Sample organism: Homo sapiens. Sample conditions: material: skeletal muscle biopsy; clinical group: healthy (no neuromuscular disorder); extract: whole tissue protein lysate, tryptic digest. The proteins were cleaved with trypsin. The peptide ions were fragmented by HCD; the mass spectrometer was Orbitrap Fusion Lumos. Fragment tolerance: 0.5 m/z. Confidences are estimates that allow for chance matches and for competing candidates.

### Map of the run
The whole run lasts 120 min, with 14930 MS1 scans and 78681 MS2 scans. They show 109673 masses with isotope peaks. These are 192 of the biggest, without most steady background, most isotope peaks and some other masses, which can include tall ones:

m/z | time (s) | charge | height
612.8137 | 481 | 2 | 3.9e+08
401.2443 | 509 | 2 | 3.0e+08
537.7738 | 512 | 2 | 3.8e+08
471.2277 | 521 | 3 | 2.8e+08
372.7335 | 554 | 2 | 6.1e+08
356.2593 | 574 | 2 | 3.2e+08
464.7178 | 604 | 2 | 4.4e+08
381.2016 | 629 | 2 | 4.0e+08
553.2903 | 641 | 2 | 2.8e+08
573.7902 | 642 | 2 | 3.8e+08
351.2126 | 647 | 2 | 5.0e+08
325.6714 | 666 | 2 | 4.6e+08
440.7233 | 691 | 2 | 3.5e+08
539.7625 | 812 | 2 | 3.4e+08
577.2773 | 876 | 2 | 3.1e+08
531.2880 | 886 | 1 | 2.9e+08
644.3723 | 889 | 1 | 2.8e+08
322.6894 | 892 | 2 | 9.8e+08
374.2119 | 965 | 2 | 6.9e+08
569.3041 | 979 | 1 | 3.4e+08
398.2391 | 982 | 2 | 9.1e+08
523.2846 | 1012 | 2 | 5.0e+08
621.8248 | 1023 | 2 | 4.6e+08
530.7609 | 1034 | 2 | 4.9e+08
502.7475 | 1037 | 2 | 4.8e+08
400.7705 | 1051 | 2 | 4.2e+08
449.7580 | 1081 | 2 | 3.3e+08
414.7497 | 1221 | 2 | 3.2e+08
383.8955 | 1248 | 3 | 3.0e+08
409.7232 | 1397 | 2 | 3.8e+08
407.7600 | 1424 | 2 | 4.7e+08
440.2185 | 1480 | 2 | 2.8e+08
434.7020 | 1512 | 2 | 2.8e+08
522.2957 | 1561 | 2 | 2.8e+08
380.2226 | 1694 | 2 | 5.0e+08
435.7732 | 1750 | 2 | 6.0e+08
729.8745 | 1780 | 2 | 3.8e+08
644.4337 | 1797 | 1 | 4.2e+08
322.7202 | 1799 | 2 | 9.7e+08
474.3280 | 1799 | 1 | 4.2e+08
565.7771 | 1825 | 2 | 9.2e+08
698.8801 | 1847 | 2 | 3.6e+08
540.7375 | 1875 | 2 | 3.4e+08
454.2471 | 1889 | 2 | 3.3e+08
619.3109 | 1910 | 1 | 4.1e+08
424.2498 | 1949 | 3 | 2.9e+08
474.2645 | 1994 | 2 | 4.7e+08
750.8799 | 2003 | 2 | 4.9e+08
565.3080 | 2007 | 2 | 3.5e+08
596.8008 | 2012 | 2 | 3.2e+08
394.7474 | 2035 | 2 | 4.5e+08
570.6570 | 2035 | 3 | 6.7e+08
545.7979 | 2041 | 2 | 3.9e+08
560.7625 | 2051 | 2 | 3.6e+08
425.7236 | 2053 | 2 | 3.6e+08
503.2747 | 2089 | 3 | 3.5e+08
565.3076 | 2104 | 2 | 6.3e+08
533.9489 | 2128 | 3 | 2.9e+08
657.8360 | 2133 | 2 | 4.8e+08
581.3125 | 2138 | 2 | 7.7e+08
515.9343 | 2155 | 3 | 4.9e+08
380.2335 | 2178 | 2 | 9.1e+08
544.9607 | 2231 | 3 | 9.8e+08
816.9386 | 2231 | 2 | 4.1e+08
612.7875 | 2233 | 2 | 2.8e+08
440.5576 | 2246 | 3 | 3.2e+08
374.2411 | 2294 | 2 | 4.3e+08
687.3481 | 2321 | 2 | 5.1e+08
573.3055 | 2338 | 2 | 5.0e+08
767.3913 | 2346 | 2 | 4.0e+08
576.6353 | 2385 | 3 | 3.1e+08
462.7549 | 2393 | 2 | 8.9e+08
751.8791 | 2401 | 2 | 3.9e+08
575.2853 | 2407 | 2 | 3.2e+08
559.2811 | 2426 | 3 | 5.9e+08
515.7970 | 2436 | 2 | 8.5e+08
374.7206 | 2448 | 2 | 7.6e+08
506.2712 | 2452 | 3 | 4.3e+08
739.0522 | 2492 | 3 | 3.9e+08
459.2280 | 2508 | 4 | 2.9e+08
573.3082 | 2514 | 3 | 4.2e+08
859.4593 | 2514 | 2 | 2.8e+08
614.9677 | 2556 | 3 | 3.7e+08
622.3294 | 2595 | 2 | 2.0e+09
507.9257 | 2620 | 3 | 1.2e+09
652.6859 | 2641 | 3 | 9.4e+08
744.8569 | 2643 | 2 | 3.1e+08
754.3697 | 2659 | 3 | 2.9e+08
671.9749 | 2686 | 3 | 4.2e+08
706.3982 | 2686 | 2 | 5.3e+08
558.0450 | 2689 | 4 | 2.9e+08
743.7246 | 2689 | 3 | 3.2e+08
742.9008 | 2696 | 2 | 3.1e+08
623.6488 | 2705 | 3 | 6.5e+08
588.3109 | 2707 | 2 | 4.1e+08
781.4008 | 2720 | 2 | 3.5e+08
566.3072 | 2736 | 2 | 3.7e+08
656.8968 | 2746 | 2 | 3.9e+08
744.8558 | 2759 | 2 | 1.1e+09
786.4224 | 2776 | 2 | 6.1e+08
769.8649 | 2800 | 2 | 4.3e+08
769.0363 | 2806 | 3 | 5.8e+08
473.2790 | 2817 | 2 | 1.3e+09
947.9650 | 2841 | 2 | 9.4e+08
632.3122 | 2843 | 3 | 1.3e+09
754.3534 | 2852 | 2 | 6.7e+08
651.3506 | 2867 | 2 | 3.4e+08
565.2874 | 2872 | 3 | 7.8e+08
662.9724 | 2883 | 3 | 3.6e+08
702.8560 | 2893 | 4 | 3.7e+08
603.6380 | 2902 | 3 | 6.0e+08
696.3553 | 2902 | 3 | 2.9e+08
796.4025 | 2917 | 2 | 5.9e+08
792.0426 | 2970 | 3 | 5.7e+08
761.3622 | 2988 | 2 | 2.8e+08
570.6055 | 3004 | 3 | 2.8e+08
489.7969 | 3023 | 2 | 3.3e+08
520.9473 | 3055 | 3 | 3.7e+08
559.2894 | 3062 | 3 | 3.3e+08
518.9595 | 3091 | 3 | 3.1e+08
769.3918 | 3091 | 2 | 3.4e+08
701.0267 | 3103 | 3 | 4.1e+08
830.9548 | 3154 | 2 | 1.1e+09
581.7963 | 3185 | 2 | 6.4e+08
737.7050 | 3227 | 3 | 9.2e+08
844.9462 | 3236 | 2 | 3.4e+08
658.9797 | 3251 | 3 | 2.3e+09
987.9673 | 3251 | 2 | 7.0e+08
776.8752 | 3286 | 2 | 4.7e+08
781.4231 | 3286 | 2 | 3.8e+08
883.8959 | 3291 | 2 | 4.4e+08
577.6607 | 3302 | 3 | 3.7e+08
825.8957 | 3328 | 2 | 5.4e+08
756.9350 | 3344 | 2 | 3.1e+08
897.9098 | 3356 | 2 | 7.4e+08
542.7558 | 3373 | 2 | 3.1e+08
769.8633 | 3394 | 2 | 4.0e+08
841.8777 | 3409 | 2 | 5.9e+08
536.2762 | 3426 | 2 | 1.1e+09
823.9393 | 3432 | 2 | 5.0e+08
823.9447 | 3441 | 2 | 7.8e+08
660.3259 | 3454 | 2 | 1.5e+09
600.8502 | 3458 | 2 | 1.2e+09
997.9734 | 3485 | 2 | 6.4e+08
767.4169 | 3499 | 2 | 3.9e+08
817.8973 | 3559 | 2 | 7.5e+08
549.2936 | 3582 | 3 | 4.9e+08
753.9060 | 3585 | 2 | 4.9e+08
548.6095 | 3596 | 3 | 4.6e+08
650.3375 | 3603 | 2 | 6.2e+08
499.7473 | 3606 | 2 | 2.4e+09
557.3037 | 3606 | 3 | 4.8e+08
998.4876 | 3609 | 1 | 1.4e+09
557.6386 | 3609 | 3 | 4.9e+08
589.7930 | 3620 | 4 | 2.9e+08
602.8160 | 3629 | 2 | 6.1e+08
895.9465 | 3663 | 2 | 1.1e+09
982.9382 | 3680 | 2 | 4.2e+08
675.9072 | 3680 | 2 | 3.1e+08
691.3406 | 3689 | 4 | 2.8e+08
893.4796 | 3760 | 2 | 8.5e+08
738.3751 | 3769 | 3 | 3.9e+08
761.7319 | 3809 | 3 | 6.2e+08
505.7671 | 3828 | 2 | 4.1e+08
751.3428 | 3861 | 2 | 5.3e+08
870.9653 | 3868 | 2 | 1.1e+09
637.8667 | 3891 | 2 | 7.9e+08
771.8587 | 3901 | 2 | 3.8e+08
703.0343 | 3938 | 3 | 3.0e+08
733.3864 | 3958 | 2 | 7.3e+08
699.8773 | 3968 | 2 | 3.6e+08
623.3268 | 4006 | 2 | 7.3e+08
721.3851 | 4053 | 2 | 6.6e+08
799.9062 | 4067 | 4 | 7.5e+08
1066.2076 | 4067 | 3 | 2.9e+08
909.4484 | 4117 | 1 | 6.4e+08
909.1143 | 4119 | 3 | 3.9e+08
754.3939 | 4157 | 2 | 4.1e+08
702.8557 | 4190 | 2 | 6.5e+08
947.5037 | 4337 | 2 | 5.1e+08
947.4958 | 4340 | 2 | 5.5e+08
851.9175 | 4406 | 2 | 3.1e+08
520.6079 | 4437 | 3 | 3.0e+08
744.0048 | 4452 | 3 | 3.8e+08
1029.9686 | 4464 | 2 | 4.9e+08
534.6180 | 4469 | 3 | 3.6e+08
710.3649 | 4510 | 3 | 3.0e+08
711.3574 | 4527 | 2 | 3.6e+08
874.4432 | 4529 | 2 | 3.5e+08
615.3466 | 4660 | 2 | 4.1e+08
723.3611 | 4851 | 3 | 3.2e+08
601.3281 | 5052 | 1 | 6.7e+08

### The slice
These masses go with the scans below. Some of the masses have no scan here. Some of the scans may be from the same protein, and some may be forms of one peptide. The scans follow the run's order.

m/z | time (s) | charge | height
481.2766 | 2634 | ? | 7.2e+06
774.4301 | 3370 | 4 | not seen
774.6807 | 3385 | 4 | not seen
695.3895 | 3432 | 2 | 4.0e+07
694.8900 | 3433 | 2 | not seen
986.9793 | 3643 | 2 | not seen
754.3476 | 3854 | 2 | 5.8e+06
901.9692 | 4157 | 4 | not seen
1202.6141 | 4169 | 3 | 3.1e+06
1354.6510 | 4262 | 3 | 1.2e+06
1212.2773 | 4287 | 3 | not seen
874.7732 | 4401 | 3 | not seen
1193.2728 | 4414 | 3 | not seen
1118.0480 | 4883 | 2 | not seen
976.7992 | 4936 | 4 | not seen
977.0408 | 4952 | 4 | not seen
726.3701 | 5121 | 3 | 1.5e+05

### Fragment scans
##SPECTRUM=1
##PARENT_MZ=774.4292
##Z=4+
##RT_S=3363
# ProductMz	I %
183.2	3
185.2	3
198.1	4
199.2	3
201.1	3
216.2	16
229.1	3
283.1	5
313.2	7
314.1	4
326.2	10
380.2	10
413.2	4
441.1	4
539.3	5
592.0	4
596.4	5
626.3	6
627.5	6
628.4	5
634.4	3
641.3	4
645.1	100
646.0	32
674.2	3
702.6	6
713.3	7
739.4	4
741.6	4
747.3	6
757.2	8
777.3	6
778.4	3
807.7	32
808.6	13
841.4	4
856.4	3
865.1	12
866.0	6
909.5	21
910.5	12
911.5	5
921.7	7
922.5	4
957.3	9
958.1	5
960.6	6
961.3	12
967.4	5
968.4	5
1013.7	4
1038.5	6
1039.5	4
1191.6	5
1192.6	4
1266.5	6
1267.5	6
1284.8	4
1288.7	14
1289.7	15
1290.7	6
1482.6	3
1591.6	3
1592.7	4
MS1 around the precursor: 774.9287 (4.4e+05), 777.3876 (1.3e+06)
Match: SKPSKPSEPMLALDPIDPPGKPVPLNITR (0.99)
Source protein: Titin (TTN, Q8WZ42)
Marked peaks: 198.1 [b2-H2O]; 216.2 [b2]; 313.2 [b3]; 596.4 [y11++]; 627.5 [b12++]; 645.1 [y12++]; 713.3 [y6]; 741.6 [b14++]; 807.7 [y15++]; 841.4 [b8]; 865.1 [y16++]; 909.5 [y8]; 921.7 [y17++]; 957.3 [y18++]; 1013.7 [y19++]; 1288.7 [y12]

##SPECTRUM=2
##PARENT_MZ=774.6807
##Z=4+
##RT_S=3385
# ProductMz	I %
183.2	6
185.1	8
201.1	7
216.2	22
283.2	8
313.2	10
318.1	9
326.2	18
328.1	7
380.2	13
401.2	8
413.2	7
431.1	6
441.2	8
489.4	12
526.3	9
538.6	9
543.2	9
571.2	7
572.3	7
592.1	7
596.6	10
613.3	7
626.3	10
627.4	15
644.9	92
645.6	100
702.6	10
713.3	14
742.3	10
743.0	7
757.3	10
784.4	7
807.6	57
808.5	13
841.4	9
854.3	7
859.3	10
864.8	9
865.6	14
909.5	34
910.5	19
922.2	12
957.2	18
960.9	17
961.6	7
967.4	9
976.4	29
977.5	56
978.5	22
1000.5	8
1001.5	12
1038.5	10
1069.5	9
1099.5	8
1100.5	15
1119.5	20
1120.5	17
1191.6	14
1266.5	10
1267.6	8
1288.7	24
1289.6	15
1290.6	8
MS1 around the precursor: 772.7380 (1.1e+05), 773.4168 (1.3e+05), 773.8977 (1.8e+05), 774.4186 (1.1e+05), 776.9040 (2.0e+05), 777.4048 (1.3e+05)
Match: SKPSKPSEPMLALDPIDPPGKPVPLNITR via the M+1 peak (0.90)
Source protein: Titin (TTN, Q8WZ42)
Marked peaks: 216.2 [b2]; 313.2 [b3 or b6++]; 627.4 [b12++]; 644.9 [y12++]; 702.6 [y13++]; 713.3 [y6]; 807.6 [y15++]; 841.4 [b8]; 864.8 [y16++ or b25+++]; 909.5 [y8]; 910.5 [y8 13C]; 957.2 [y18++]; 1001.5 [b19++]; 1069.5 [b10]; 1191.6 [y11]; 1288.7 [y12]; 1289.6 [y12 13C]

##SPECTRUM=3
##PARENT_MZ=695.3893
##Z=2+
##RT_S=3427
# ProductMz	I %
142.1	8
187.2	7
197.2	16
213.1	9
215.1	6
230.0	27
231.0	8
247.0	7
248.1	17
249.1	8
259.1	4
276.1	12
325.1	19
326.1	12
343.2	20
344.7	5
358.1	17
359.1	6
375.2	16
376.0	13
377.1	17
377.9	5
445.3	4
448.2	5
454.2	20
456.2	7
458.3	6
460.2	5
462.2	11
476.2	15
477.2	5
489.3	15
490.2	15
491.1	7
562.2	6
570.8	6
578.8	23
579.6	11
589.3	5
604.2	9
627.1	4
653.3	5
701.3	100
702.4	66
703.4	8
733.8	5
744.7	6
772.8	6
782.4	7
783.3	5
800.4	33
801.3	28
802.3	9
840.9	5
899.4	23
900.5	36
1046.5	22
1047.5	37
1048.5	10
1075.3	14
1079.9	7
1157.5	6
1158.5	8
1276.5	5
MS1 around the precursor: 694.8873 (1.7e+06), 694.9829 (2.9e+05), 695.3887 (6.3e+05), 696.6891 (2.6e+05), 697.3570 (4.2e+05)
Match: ITQFVVPDLQTK via the M+1 peak (0.85)
Source protein: Titin (TTN, Q8WZ42)
Marked peaks: 187.2 [a2]; 197.2 [b2-H2O]; 215.1 [b2]; 230.0 [y2-H2O]; 248.1 [y2]; 325.1 [b3-H2O]; 343.2 [b3]; 358.1 [y3-H2O]; 462.2 [a4]; 489.3 [y4]; 490.2 [b4]; 578.8 [y10-H2O++]; 589.3 [b5]; 604.2 [y5]; 701.3 [y6]; 782.4 [y7-H2O]; 800.4 [y7]; 899.4 [y8]; 900.5 [b8]; 1046.5 [y9]; 1157.5 [y10-NH3]

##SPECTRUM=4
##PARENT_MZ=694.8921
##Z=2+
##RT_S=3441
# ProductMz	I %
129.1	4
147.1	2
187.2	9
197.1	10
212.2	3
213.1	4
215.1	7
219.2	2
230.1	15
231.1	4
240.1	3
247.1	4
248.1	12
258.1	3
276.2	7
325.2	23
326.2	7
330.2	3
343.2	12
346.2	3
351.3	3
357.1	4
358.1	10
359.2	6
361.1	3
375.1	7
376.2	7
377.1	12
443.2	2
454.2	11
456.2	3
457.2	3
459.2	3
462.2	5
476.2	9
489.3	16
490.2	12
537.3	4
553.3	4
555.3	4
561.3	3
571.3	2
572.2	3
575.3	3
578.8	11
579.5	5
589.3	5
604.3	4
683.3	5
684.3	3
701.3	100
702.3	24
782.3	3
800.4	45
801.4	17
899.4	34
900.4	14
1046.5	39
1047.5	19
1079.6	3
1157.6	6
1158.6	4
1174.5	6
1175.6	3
Match: ITQFVVPDLQTK (0.99)
Source protein: Titin (TTN, Q8WZ42)
Marked peaks: 129.1 [y1-H2O]; 147.1 [y1]; 187.2 [a2]; 197.1 [b2-H2O]; 215.1 [b2]; 230.1 [y2-H2O]; 248.1 [y2]; 325.2 [b3-H2O]; 343.2 [b3]; 351.3 [y6++]; 358.1 [y3-H2O]; 376.2 [y3]; 462.2 [a4]; 489.3 [y4]; 490.2 [b4]; 561.3 [a5]; 571.3 [b5-H2O]; 572.2 [b5-NH3]; 578.8 [y10-H2O++]; 589.3 [b5]; 604.3 [y5]; 683.3 [y6-H2O]; 701.3 [y6]; 702.3 [y6 13C]; 782.3 [y7-H2O]; 800.4 [y7]; 801.4 [y7 13C]; 899.4 [y8]; 1046.5 [y9]; 1047.5 [y9 13C]; 1157.6 [y10-NH3]; 1158.6 [y10-NH3 13C]; 1174.5 [y10]; 1175.6 [y10 13C]

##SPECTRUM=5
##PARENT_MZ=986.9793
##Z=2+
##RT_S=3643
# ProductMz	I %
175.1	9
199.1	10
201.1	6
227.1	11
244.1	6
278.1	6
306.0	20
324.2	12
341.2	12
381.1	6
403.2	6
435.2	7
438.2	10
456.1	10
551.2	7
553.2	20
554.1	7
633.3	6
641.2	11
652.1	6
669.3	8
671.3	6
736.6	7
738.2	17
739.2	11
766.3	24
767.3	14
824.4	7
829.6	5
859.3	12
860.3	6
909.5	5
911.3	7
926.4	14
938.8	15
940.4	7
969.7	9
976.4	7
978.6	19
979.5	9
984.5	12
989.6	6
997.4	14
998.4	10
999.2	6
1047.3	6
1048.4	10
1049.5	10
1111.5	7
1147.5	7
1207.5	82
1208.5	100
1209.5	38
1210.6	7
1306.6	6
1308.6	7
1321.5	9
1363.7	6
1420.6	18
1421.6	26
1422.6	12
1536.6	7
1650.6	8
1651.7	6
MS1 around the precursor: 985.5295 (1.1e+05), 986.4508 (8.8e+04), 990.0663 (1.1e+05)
Match: PPENDGGVPISNYVVEMR (0.99)
Source protein: Titin (TTN, Q8WZ42)
Marked peaks: 175.1 [y1]; 306.0 [b3-H2O or y2]; 324.2 [b3]; 435.2 [y3]; 438.2 [b4]; 553.2 [b5]; 554.1 [b5 13C]; 633.3 [y5]; 738.2 [a8]; 766.3 [b8]; 767.3 [b8 13C]; 938.8 [y17++]; 976.4 [b10]; 997.4 [y8]; 998.4 [y8 13C]; 1207.5 [y10]; 1306.6 [y11]; 1363.7 [y12]; 1420.6 [y13]; 1421.6 [b14-H2O]; 1650.6 [b16-NH3]; 1651.7 [b16-NH3 13C]

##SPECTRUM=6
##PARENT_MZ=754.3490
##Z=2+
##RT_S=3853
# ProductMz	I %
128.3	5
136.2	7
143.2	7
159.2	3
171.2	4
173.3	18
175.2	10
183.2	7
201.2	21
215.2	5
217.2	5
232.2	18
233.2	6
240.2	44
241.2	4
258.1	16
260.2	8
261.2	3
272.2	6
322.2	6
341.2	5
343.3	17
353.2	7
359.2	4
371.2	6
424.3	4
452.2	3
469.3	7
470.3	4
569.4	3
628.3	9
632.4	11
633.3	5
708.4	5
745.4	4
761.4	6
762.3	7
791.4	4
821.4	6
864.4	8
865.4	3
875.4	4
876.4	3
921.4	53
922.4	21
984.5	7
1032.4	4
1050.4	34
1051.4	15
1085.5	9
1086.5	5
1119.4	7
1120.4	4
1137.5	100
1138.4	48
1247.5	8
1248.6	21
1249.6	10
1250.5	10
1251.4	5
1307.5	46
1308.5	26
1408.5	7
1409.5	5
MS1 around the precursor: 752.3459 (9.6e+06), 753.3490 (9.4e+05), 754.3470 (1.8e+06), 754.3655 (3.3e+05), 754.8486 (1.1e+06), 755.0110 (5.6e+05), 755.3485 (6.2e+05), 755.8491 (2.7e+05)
Match: VTGLSEGCEYFFR (0.99)
Source protein: Titin (TTN, Q8WZ42)
Marked peaks: 136.2 [imm Y]; 173.3 [a2]; 175.2 [y1]; 183.2 [b2-H2O]; 201.2 [b2]; 240.2 [b3-H2O]; 258.1 [b3]; 322.2 [y2]; 343.3 [a4]; 353.2 [b4-H2O]; 371.2 [b4]; 469.3 [y3]; 632.4 [y4]; 633.3 [y4 13C]; 745.4 [precursor-H2O++]; 761.4 [y5]; 864.4 [y6]; 865.4 [y6 13C]; 876.4 [b9]; 921.4 [y7]; 922.4 [y7 13C]; 1032.4 [y8-H2O]; 1050.4 [y8]; 1051.4 [y8 13C]; 1119.4 [y9-H2O]; 1137.5 [y9]; 1138.4 [y9 13C]; 1307.5 [y11]; 1308.5 [y11 13C]; 1408.5 [y12]; 1409.5 [y12 13C]

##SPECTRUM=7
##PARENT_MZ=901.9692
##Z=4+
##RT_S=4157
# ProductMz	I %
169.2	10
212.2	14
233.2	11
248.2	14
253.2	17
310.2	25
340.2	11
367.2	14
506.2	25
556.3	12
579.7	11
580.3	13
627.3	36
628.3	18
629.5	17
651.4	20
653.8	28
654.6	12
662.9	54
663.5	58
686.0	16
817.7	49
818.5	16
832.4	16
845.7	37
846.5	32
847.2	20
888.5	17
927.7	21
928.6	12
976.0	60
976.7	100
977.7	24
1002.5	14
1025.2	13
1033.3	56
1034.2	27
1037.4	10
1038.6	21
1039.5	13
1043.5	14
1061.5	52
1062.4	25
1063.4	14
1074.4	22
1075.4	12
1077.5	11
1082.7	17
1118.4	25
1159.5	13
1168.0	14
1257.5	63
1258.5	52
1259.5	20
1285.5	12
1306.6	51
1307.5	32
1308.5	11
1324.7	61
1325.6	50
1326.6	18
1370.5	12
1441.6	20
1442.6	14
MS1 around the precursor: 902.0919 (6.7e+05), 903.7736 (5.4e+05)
Match: YGVGEPLESEPVLAVNPYGPPDPPKNPEVTTITK (0.90)
Source protein: Titin (TTN, Q8WZ42)
Marked peaks: 248.2 [y2]; 506.2 [b5]; 651.4 [y18+++]; 662.9 [y12++]; 686.0 [b13++]; 817.7 [y15++]; 888.5 [y8]; 927.7 [y17++]; 976.0 [y18++]; 1002.5 [y9]; 1033.3 [y19++]; 1043.5 [b10-H2O]; 1061.5 [b10]; 1062.4 [b10 13C]; 1082.7 [y20++]; 1118.4 [y21++]; 1257.5 [b12]; 1258.5 [b12 13C]; 1324.7 [y12]; 1325.6 [y12 13C]; 1370.5 [b13]; 1441.6 [b14]; 1442.6 [b14 13C]

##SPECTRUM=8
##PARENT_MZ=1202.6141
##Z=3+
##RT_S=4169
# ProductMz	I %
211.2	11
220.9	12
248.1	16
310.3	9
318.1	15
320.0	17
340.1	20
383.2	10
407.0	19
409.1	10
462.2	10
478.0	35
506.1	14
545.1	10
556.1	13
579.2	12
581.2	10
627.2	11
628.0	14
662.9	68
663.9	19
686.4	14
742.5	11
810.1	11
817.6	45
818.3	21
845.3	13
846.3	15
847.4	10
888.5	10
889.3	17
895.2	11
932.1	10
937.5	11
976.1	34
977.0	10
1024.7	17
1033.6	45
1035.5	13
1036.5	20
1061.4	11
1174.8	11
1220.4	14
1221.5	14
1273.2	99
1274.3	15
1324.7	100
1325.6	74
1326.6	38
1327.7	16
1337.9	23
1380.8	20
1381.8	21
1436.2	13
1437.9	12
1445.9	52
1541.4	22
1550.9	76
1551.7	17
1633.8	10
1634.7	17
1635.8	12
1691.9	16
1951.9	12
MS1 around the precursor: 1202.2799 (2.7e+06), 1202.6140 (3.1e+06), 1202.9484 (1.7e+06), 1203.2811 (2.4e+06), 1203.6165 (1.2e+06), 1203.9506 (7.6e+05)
Compared with scan 7, the neutral mass is about 0.97 Da heavier. Recurring here: scan 7's b5, b10, y2, y8, y18++ and y19++.
Match: YGVGEPLESEPVLAVNPYGPPDPPKN[+0.9840]PEVTTITK (0.55); YGVGEPLESEPVLAVN[+0.9840]PYGPPDPPKNPEVTTITK (0.20)
The site of the modification is ambiguous.
Source protein: Titin (TTN, Q8WZ42), if the peptide is right
Marked peaks, taking the likeliest candidate: 220.9 [b2]; 248.1 [y2]; 320.0 [b3]; 462.2 [y4]; 478.0 [a5]; 506.1 [b5]; 545.1 [y5-H2O]; 845.3 [b8]; 846.3 [y16++]; 888.5 [y8]; 976.1 [y18++]; 1033.6 [y19++]; 1035.5 [b20++]; 1061.4 [b10]; 1174.8 [y22++]; 1273.2 [y24++]; 1337.9 [y25++]; 1445.9 [y27++]; 1550.9 [y29++]; 1634.7 [y15]; 1635.8 [y15 13C]; 1691.9 [y16]; 1951.9 [y18]

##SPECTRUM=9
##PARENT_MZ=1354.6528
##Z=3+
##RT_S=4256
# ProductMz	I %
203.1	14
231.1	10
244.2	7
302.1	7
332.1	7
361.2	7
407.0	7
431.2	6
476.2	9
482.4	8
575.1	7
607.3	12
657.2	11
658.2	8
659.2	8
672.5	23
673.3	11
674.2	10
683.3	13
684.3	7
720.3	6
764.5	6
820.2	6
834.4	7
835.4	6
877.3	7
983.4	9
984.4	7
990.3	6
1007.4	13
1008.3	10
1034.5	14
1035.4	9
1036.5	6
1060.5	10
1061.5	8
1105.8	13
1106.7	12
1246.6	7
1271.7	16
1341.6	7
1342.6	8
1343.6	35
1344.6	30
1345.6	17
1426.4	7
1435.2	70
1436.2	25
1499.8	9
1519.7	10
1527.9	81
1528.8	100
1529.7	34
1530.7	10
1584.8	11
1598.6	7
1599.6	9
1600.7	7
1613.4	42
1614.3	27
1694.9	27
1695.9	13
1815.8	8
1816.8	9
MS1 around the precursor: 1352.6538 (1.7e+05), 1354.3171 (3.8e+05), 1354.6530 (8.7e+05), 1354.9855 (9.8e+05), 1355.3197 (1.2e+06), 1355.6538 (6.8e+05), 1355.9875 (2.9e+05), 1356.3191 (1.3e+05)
Match: VMAENEYGIGEPTETTEPVKASEAPSPPDSLN[+0.9840]IMDITK (0.30)
Source protein: Titin (TTN, Q8WZ42), if the peptide is right
Marked peaks: 203.1 [a2]; 231.1 [b2]; 302.1 [b3]; 361.2 [y3]; 431.2 [b4]; 476.2 [y4]; 607.3 [y5]; 657.2 [b6-NH3]; 672.5 [y19+++]; 720.3 [y6]; 820.2 [b7-NH3]; 877.3 [b8-NH3]; 990.3 [b9-NH3]; 1007.4 [b9]; 1008.3 [b9 13C]; 1271.7 [y24++]; 1426.4 [y27-H2O++]; 1435.2 [y27++]; 1499.8 [y28++]; 1519.7 [y29-NH3++ or y29-H2O++]; 1527.9 [y29++]; 1528.8 [y14]; 1529.7 [y14 13C]; 1584.8 [y30++]; 1599.6 [y15]; 1600.7 [y15 13C]; 1613.4 [y31++]; 1694.9 [y32++]; 1815.8 [y17]; 1816.8 [y17 13C]

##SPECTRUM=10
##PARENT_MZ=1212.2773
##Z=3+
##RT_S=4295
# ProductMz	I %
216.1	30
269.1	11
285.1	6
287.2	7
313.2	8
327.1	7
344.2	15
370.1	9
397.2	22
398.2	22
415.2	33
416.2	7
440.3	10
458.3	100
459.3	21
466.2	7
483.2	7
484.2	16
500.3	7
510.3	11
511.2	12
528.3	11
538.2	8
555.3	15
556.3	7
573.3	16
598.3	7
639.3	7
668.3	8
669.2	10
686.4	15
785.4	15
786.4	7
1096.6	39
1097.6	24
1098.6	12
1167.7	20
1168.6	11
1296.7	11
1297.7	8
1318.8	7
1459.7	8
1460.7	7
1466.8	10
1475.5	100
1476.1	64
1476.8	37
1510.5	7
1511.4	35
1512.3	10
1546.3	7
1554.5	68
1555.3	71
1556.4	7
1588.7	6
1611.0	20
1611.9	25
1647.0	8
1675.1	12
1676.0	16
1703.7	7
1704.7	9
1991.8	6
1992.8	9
Match: NTAGAISAPSESTETIIC[+57.0215]KDEYEAPTIVLDPTIK (0.99)
Source protein: Titin (TTN, Q8WZ42)
Marked peaks: 216.1 [b2]; 269.1 [b3-H2O]; 327.1 [b4-NH3]; 344.2 [b4]; 397.2 [b5-H2O]; 415.2 [b5]; 416.2 [b5 13C]; 440.3 [y4-H2O]; 458.3 [y4]; 459.3 [y4 13C]; 510.3 [b6-H2O]; 511.2 [b6-NH3]; 528.3 [b6]; 555.3 [y5-H2O]; 573.3 [y5]; 598.3 [b7-NH3]; 668.3 [b8-H2O or y6-H2O]; 669.2 [b8-NH3 or y6-NH3]; 686.4 [y6 or b8]; 785.4 [y7]; 786.4 [y7 13C]; 1096.6 [y10]; 1097.6 [y10 13C]; 1167.7 [y11]; 1168.6 [y11 13C]; 1296.7 [y12]; 1297.7 [y12 13C]; 1459.7 [y13]; 1460.7 [y13 13C]; 1475.5 [y26++ or b28++]; 1554.5 [y28++]; 1588.7 [y14]; 1611.0 [y29++]; 1675.1 [y31++]

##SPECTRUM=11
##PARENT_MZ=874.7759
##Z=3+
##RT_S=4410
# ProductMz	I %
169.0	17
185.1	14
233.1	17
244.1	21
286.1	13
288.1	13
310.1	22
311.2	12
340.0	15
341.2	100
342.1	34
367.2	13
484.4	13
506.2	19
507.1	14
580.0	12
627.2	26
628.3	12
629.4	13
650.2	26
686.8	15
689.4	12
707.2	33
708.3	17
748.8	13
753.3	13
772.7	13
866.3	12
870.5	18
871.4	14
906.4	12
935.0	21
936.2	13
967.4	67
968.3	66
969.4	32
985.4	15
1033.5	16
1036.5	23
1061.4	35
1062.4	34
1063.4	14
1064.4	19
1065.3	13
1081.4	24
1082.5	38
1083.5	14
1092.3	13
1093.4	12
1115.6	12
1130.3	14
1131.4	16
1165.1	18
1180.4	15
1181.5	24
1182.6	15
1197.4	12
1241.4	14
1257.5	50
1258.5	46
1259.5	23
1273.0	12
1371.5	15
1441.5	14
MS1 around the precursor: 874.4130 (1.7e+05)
Match: YGVGEPLESEPVLAVNPYGPPDPPK via the M+1 peak (0.70); YGVGEPLESEPVLAVN[+0.9840]PYGPPDPPK (0.15)
The extra dalton could be deamidation or an isotope peak.
Source protein: Titin (TTN, Q8WZ42)
Marked peaks, taking the likeliest candidate: 244.1 [y2]; 341.2 [y3]; 484.4 [y9++]; 506.2 [b5]; 629.4 [b12++]; 650.2 [y6]; 707.2 [y7]; 708.3 [y7 13C]; 967.4 [y9]; 1061.4 [b10]; 1064.4 [y10-NH3]; 1065.3 [y10-NH3 13C]; 1081.4 [y10]; 1180.4 [y11]; 1257.5 [b12]; 1258.5 [b12 13C]; 1441.5 [b14]

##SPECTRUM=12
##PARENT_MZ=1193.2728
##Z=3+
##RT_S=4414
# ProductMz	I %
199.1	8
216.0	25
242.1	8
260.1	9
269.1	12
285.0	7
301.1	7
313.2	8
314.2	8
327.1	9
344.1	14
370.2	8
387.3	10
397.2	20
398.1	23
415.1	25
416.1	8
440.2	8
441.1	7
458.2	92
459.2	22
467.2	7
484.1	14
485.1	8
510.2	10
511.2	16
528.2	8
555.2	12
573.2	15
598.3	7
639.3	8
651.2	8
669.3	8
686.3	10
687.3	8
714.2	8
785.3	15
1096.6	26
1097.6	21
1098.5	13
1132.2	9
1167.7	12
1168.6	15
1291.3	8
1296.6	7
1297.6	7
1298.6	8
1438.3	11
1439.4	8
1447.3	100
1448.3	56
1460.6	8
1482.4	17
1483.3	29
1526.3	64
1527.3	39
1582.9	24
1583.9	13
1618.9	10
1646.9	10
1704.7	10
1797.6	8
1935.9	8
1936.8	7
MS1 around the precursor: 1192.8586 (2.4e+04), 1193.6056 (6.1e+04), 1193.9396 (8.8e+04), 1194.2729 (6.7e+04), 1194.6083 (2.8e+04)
Compared with scan 10, the neutral mass is about 57.01 Da lighter. Recurring here: scan 10's b5, b6, y4, y5, y7, y10, y11 and y12.
Match: NTAGAISAPSESTETIICKDEYEAPTIVLDPTIK (0.90)
Source protein: Titin (TTN, Q8WZ42)
Marked peaks: 216.0 [b2]; 242.1 [y2-H2O]; 260.1 [y2]; 269.1 [b3-H2O]; 327.1 [b4-NH3]; 344.1 [b4]; 397.2 [b5-H2O]; 398.1 [b5-NH3]; 415.1 [b5]; 416.1 [b5 13C]; 440.2 [y4-H2O]; 458.2 [y4]; 459.2 [y4 13C]; 510.2 [b6-H2O]; 511.2 [b6-NH3]; 528.2 [b6]; 555.2 [y5-H2O]; 573.2 [y5]; 598.3 [b7-NH3]; 686.3 [b8 or y6]; 785.3 [y7]; 1096.6 [y10]; 1097.6 [y10 13C]; 1167.7 [y11]; 1296.6 [y12]; 1298.6 [b14-H2O]; 1482.4 [y27++]

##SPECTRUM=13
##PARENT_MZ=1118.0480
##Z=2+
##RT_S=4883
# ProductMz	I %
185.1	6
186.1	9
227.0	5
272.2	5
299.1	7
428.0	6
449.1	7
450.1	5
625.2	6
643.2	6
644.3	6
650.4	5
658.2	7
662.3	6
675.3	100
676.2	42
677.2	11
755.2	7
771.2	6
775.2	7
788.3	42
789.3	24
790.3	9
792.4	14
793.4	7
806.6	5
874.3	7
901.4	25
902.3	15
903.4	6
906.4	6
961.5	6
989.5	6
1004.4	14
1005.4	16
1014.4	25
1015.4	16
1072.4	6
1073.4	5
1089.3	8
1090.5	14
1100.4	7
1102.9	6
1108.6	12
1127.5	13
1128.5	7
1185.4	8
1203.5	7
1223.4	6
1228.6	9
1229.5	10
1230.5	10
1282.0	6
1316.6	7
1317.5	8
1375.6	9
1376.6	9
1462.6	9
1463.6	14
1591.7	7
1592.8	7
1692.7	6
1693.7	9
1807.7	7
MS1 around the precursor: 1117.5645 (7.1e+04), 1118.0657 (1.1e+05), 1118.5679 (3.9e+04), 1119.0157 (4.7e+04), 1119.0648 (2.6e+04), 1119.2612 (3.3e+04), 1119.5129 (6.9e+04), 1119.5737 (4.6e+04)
Match: ANIEN[+0.9840]TESFTLLIIPEC[+57.0215]NR (0.30)
Source protein: Titin (TTN, Q8WZ42), if the peptide is right
Marked peaks: 186.1 [b2]; 272.2 [y2-NH3]; 299.1 [b3]; 449.1 [y3]; 644.3 [b6]; 658.2 [y5-NH3]; 675.3 [y5]; 676.2 [y5 13C]; 755.2 [b7-H2O]; 771.2 [y6-NH3]; 788.3 [y6]; 789.3 [y6 13C]; 901.4 [y7]; 902.3 [y7 13C]; 1014.4 [y8]; 1015.4 [y8 13C]; 1090.5 [b10-H2O]; 1127.5 [y9]; 1128.5 [y9 13C]; 1203.5 [b11-H2O]; 1228.6 [y10]; 1316.6 [b12-H2O]; 1317.5 [b12-NH3]; 1375.6 [y11]; 1376.6 [y11 13C]; 1462.6 [y12]; 1591.7 [y13]; 1592.8 [y13 13C]; 1692.7 [y14]

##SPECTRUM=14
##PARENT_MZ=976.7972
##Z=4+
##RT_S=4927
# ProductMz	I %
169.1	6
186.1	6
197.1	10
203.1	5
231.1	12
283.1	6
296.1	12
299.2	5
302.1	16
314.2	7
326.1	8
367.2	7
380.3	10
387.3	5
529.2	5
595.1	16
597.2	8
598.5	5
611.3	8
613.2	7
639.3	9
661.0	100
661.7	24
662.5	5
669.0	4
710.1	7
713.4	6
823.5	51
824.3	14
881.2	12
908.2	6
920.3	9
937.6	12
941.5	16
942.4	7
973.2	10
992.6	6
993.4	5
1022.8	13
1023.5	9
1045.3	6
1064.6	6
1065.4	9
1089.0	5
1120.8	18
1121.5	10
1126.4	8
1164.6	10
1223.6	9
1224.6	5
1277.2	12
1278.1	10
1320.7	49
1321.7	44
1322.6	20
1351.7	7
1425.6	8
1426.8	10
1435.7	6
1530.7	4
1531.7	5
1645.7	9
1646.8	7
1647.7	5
Match: VMAINLAGVGKPSLPSEPVVALDPIDPPGKPEVINITR (0.99)
Source protein: Titin (TTN, Q8WZ42)
Marked peaks: 203.1 [a2]; 231.1 [b2]; 302.1 [b3]; 529.2 [b5]; 661.0 [y12++]; 713.4 [b7]; 823.5 [y15++]; 881.2 [y16++ or b18++]; 937.6 [y17++]; 941.5 [y8]; 942.4 [y8 13C]; 973.2 [y18++]; 1022.8 [y19++]; 1120.8 [y21++]; 1121.5 [b23-H2O++ or b23-NH3++]; 1126.4 [y10]; 1223.6 [y11]; 1224.6 [y11 13C]; 1277.2 [y24++]; 1320.7 [y12]; 1321.7 [y12 13C]; 1351.7 [b14]; 1425.6 [y27++]; 1435.7 [y13]; 1531.7 [y14-NH3]; 1645.7 [y15]

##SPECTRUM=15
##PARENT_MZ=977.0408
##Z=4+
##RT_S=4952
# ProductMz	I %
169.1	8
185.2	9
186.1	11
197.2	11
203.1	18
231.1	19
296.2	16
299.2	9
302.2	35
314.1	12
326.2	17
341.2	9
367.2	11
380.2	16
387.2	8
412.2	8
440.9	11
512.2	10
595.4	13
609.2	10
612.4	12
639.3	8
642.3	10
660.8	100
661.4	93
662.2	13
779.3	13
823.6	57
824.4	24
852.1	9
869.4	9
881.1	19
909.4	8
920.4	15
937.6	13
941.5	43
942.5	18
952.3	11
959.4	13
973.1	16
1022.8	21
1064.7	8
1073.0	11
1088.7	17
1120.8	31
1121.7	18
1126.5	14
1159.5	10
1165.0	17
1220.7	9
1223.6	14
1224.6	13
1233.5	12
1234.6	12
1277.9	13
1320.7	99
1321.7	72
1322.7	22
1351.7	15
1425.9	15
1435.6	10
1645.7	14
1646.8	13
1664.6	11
Match: VMAINLAGVGKPSLPSEPVVALDPIDPPGKPEVINITR via the M+1 peak (0.45)
Source protein: Titin (TTN, Q8WZ42), if the peptide is right
Marked peaks: 203.1 [a2]; 231.1 [b2]; 302.2 [b3]; 387.2 [a4]; 512.2 [b5-NH3]; 612.4 [y11++]; 642.3 [b6]; 660.8 [y12++]; 823.6 [y15++]; 869.4 [b9]; 909.4 [b10-NH3]; 937.6 [y17++]; 941.5 [y8]; 942.5 [y8 13C]; 973.1 [y18++]; 1022.8 [y19++]; 1073.0 [b22++]; 1120.8 [y21++]; 1126.5 [y10]; 1223.6 [y11]; 1224.6 [y11 13C]; 1320.7 [y12]; 1321.7 [y12 13C]; 1351.7 [b14]; 1425.9 [y27++]; 1435.6 [y13]; 1645.7 [y15]

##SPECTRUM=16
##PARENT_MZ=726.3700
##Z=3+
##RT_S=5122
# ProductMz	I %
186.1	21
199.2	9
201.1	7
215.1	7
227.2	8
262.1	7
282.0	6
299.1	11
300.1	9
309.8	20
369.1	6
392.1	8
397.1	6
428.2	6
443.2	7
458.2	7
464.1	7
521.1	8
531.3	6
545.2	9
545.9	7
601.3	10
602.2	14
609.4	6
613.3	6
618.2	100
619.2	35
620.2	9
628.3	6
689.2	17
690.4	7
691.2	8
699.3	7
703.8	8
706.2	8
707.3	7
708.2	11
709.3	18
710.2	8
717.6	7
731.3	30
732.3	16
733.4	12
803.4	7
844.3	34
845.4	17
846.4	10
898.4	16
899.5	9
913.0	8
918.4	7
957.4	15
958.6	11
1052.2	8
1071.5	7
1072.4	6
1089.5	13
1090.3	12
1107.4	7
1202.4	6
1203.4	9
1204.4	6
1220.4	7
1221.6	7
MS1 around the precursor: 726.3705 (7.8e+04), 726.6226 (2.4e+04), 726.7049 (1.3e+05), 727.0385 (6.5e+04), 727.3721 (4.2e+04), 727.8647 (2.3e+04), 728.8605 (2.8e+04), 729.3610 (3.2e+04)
Match: ANIENTESFTLLIIPECNR (0.99)
Source protein: Titin (TTN, Q8WZ42)
Marked peaks: 186.1 [b2]; 282.0 [b3-NH3]; 299.1 [b3]; 309.8 [y5++]; 392.1 [y3]; 428.2 [b4]; 521.1 [y4]; 545.2 [b10-H2O++]; 618.2 [y5]; 619.2 [y5 13C]; 731.3 [y6]; 732.3 [y6 13C]; 844.3 [y7]; 845.4 [y7 13C]; 957.4 [y8]; 958.6 [y8 13C]; 1089.5 [b10-H2O]; 1107.4 [b10]; 1220.4 [b11]

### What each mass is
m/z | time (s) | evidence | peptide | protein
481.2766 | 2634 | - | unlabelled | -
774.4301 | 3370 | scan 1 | SKPSKPSEPMLALDPIDPPGKPVPLNITR | TTN
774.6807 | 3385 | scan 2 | SKPSKPSEPMLALDPIDPPGKPVPLNITR via the M+1 peak | TTN
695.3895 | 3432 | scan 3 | ITQFVVPDLQTK via the M+1 peak | TTN
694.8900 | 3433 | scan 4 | ITQFVVPDLQTK | TTN
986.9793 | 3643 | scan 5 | PPENDGGVPISNYVVEMR | TTN
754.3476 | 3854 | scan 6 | VTGLSEGCEYFFR | TTN
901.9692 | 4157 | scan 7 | YGVGEPLESEPVLAVNPYGPPDPPKNPEVTTITK | TTN
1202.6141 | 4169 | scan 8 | YGVGEPLESEPVLAVNPYGPPDPPKN[+0.9840]PEVTTITK (uncertain) | TTN, if the peptide is right
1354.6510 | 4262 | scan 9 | VMAENEYGIGEPTETTEPVKASEAPSPPDSLN[+0.9840]IMDITK (only a guess) | TTN, if the peptide is right
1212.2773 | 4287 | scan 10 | NTAGAISAPSESTETIIC[+57.0215]KDEYEAPTIVLDPTIK | TTN
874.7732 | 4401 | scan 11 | YGVGEPLESEPVLAVNPYGPPDPPK via the M+1 peak (uncertain) | TTN
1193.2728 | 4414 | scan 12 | NTAGAISAPSESTETIICKDEYEAPTIVLDPTIK | TTN
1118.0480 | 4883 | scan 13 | ANIEN[+0.9840]TESFTLLIIPEC[+57.0215]NR (only a guess) | TTN, if the peptide is right
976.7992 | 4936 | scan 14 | VMAINLAGVGKPSLPSEPVVALDPIDPPGKPEVINITR | TTN
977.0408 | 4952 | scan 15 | VMAINLAGVGKPSLPSEPVVALDPIDPPGKPEVINITR via the M+1 peak (only a guess) | TTN, if the peptide is right
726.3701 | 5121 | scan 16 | ANIENTESFTLLIIPECNR | TTN

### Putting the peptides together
- Scans 1, 2, 3, 4, 5, 6, 7, 10, 11, 12, 14 and 16: 9 peptides of Titin (TTN, Q8WZ42). These scans cover residues 21177-21214, 21279-21312, 21657-21668, 21748-21766, 21855-21867, 22109-22126, 22269-22297 and 22562-22595 of its 34350 residues. Scans 8, 9, 13 and 15 may belong here too.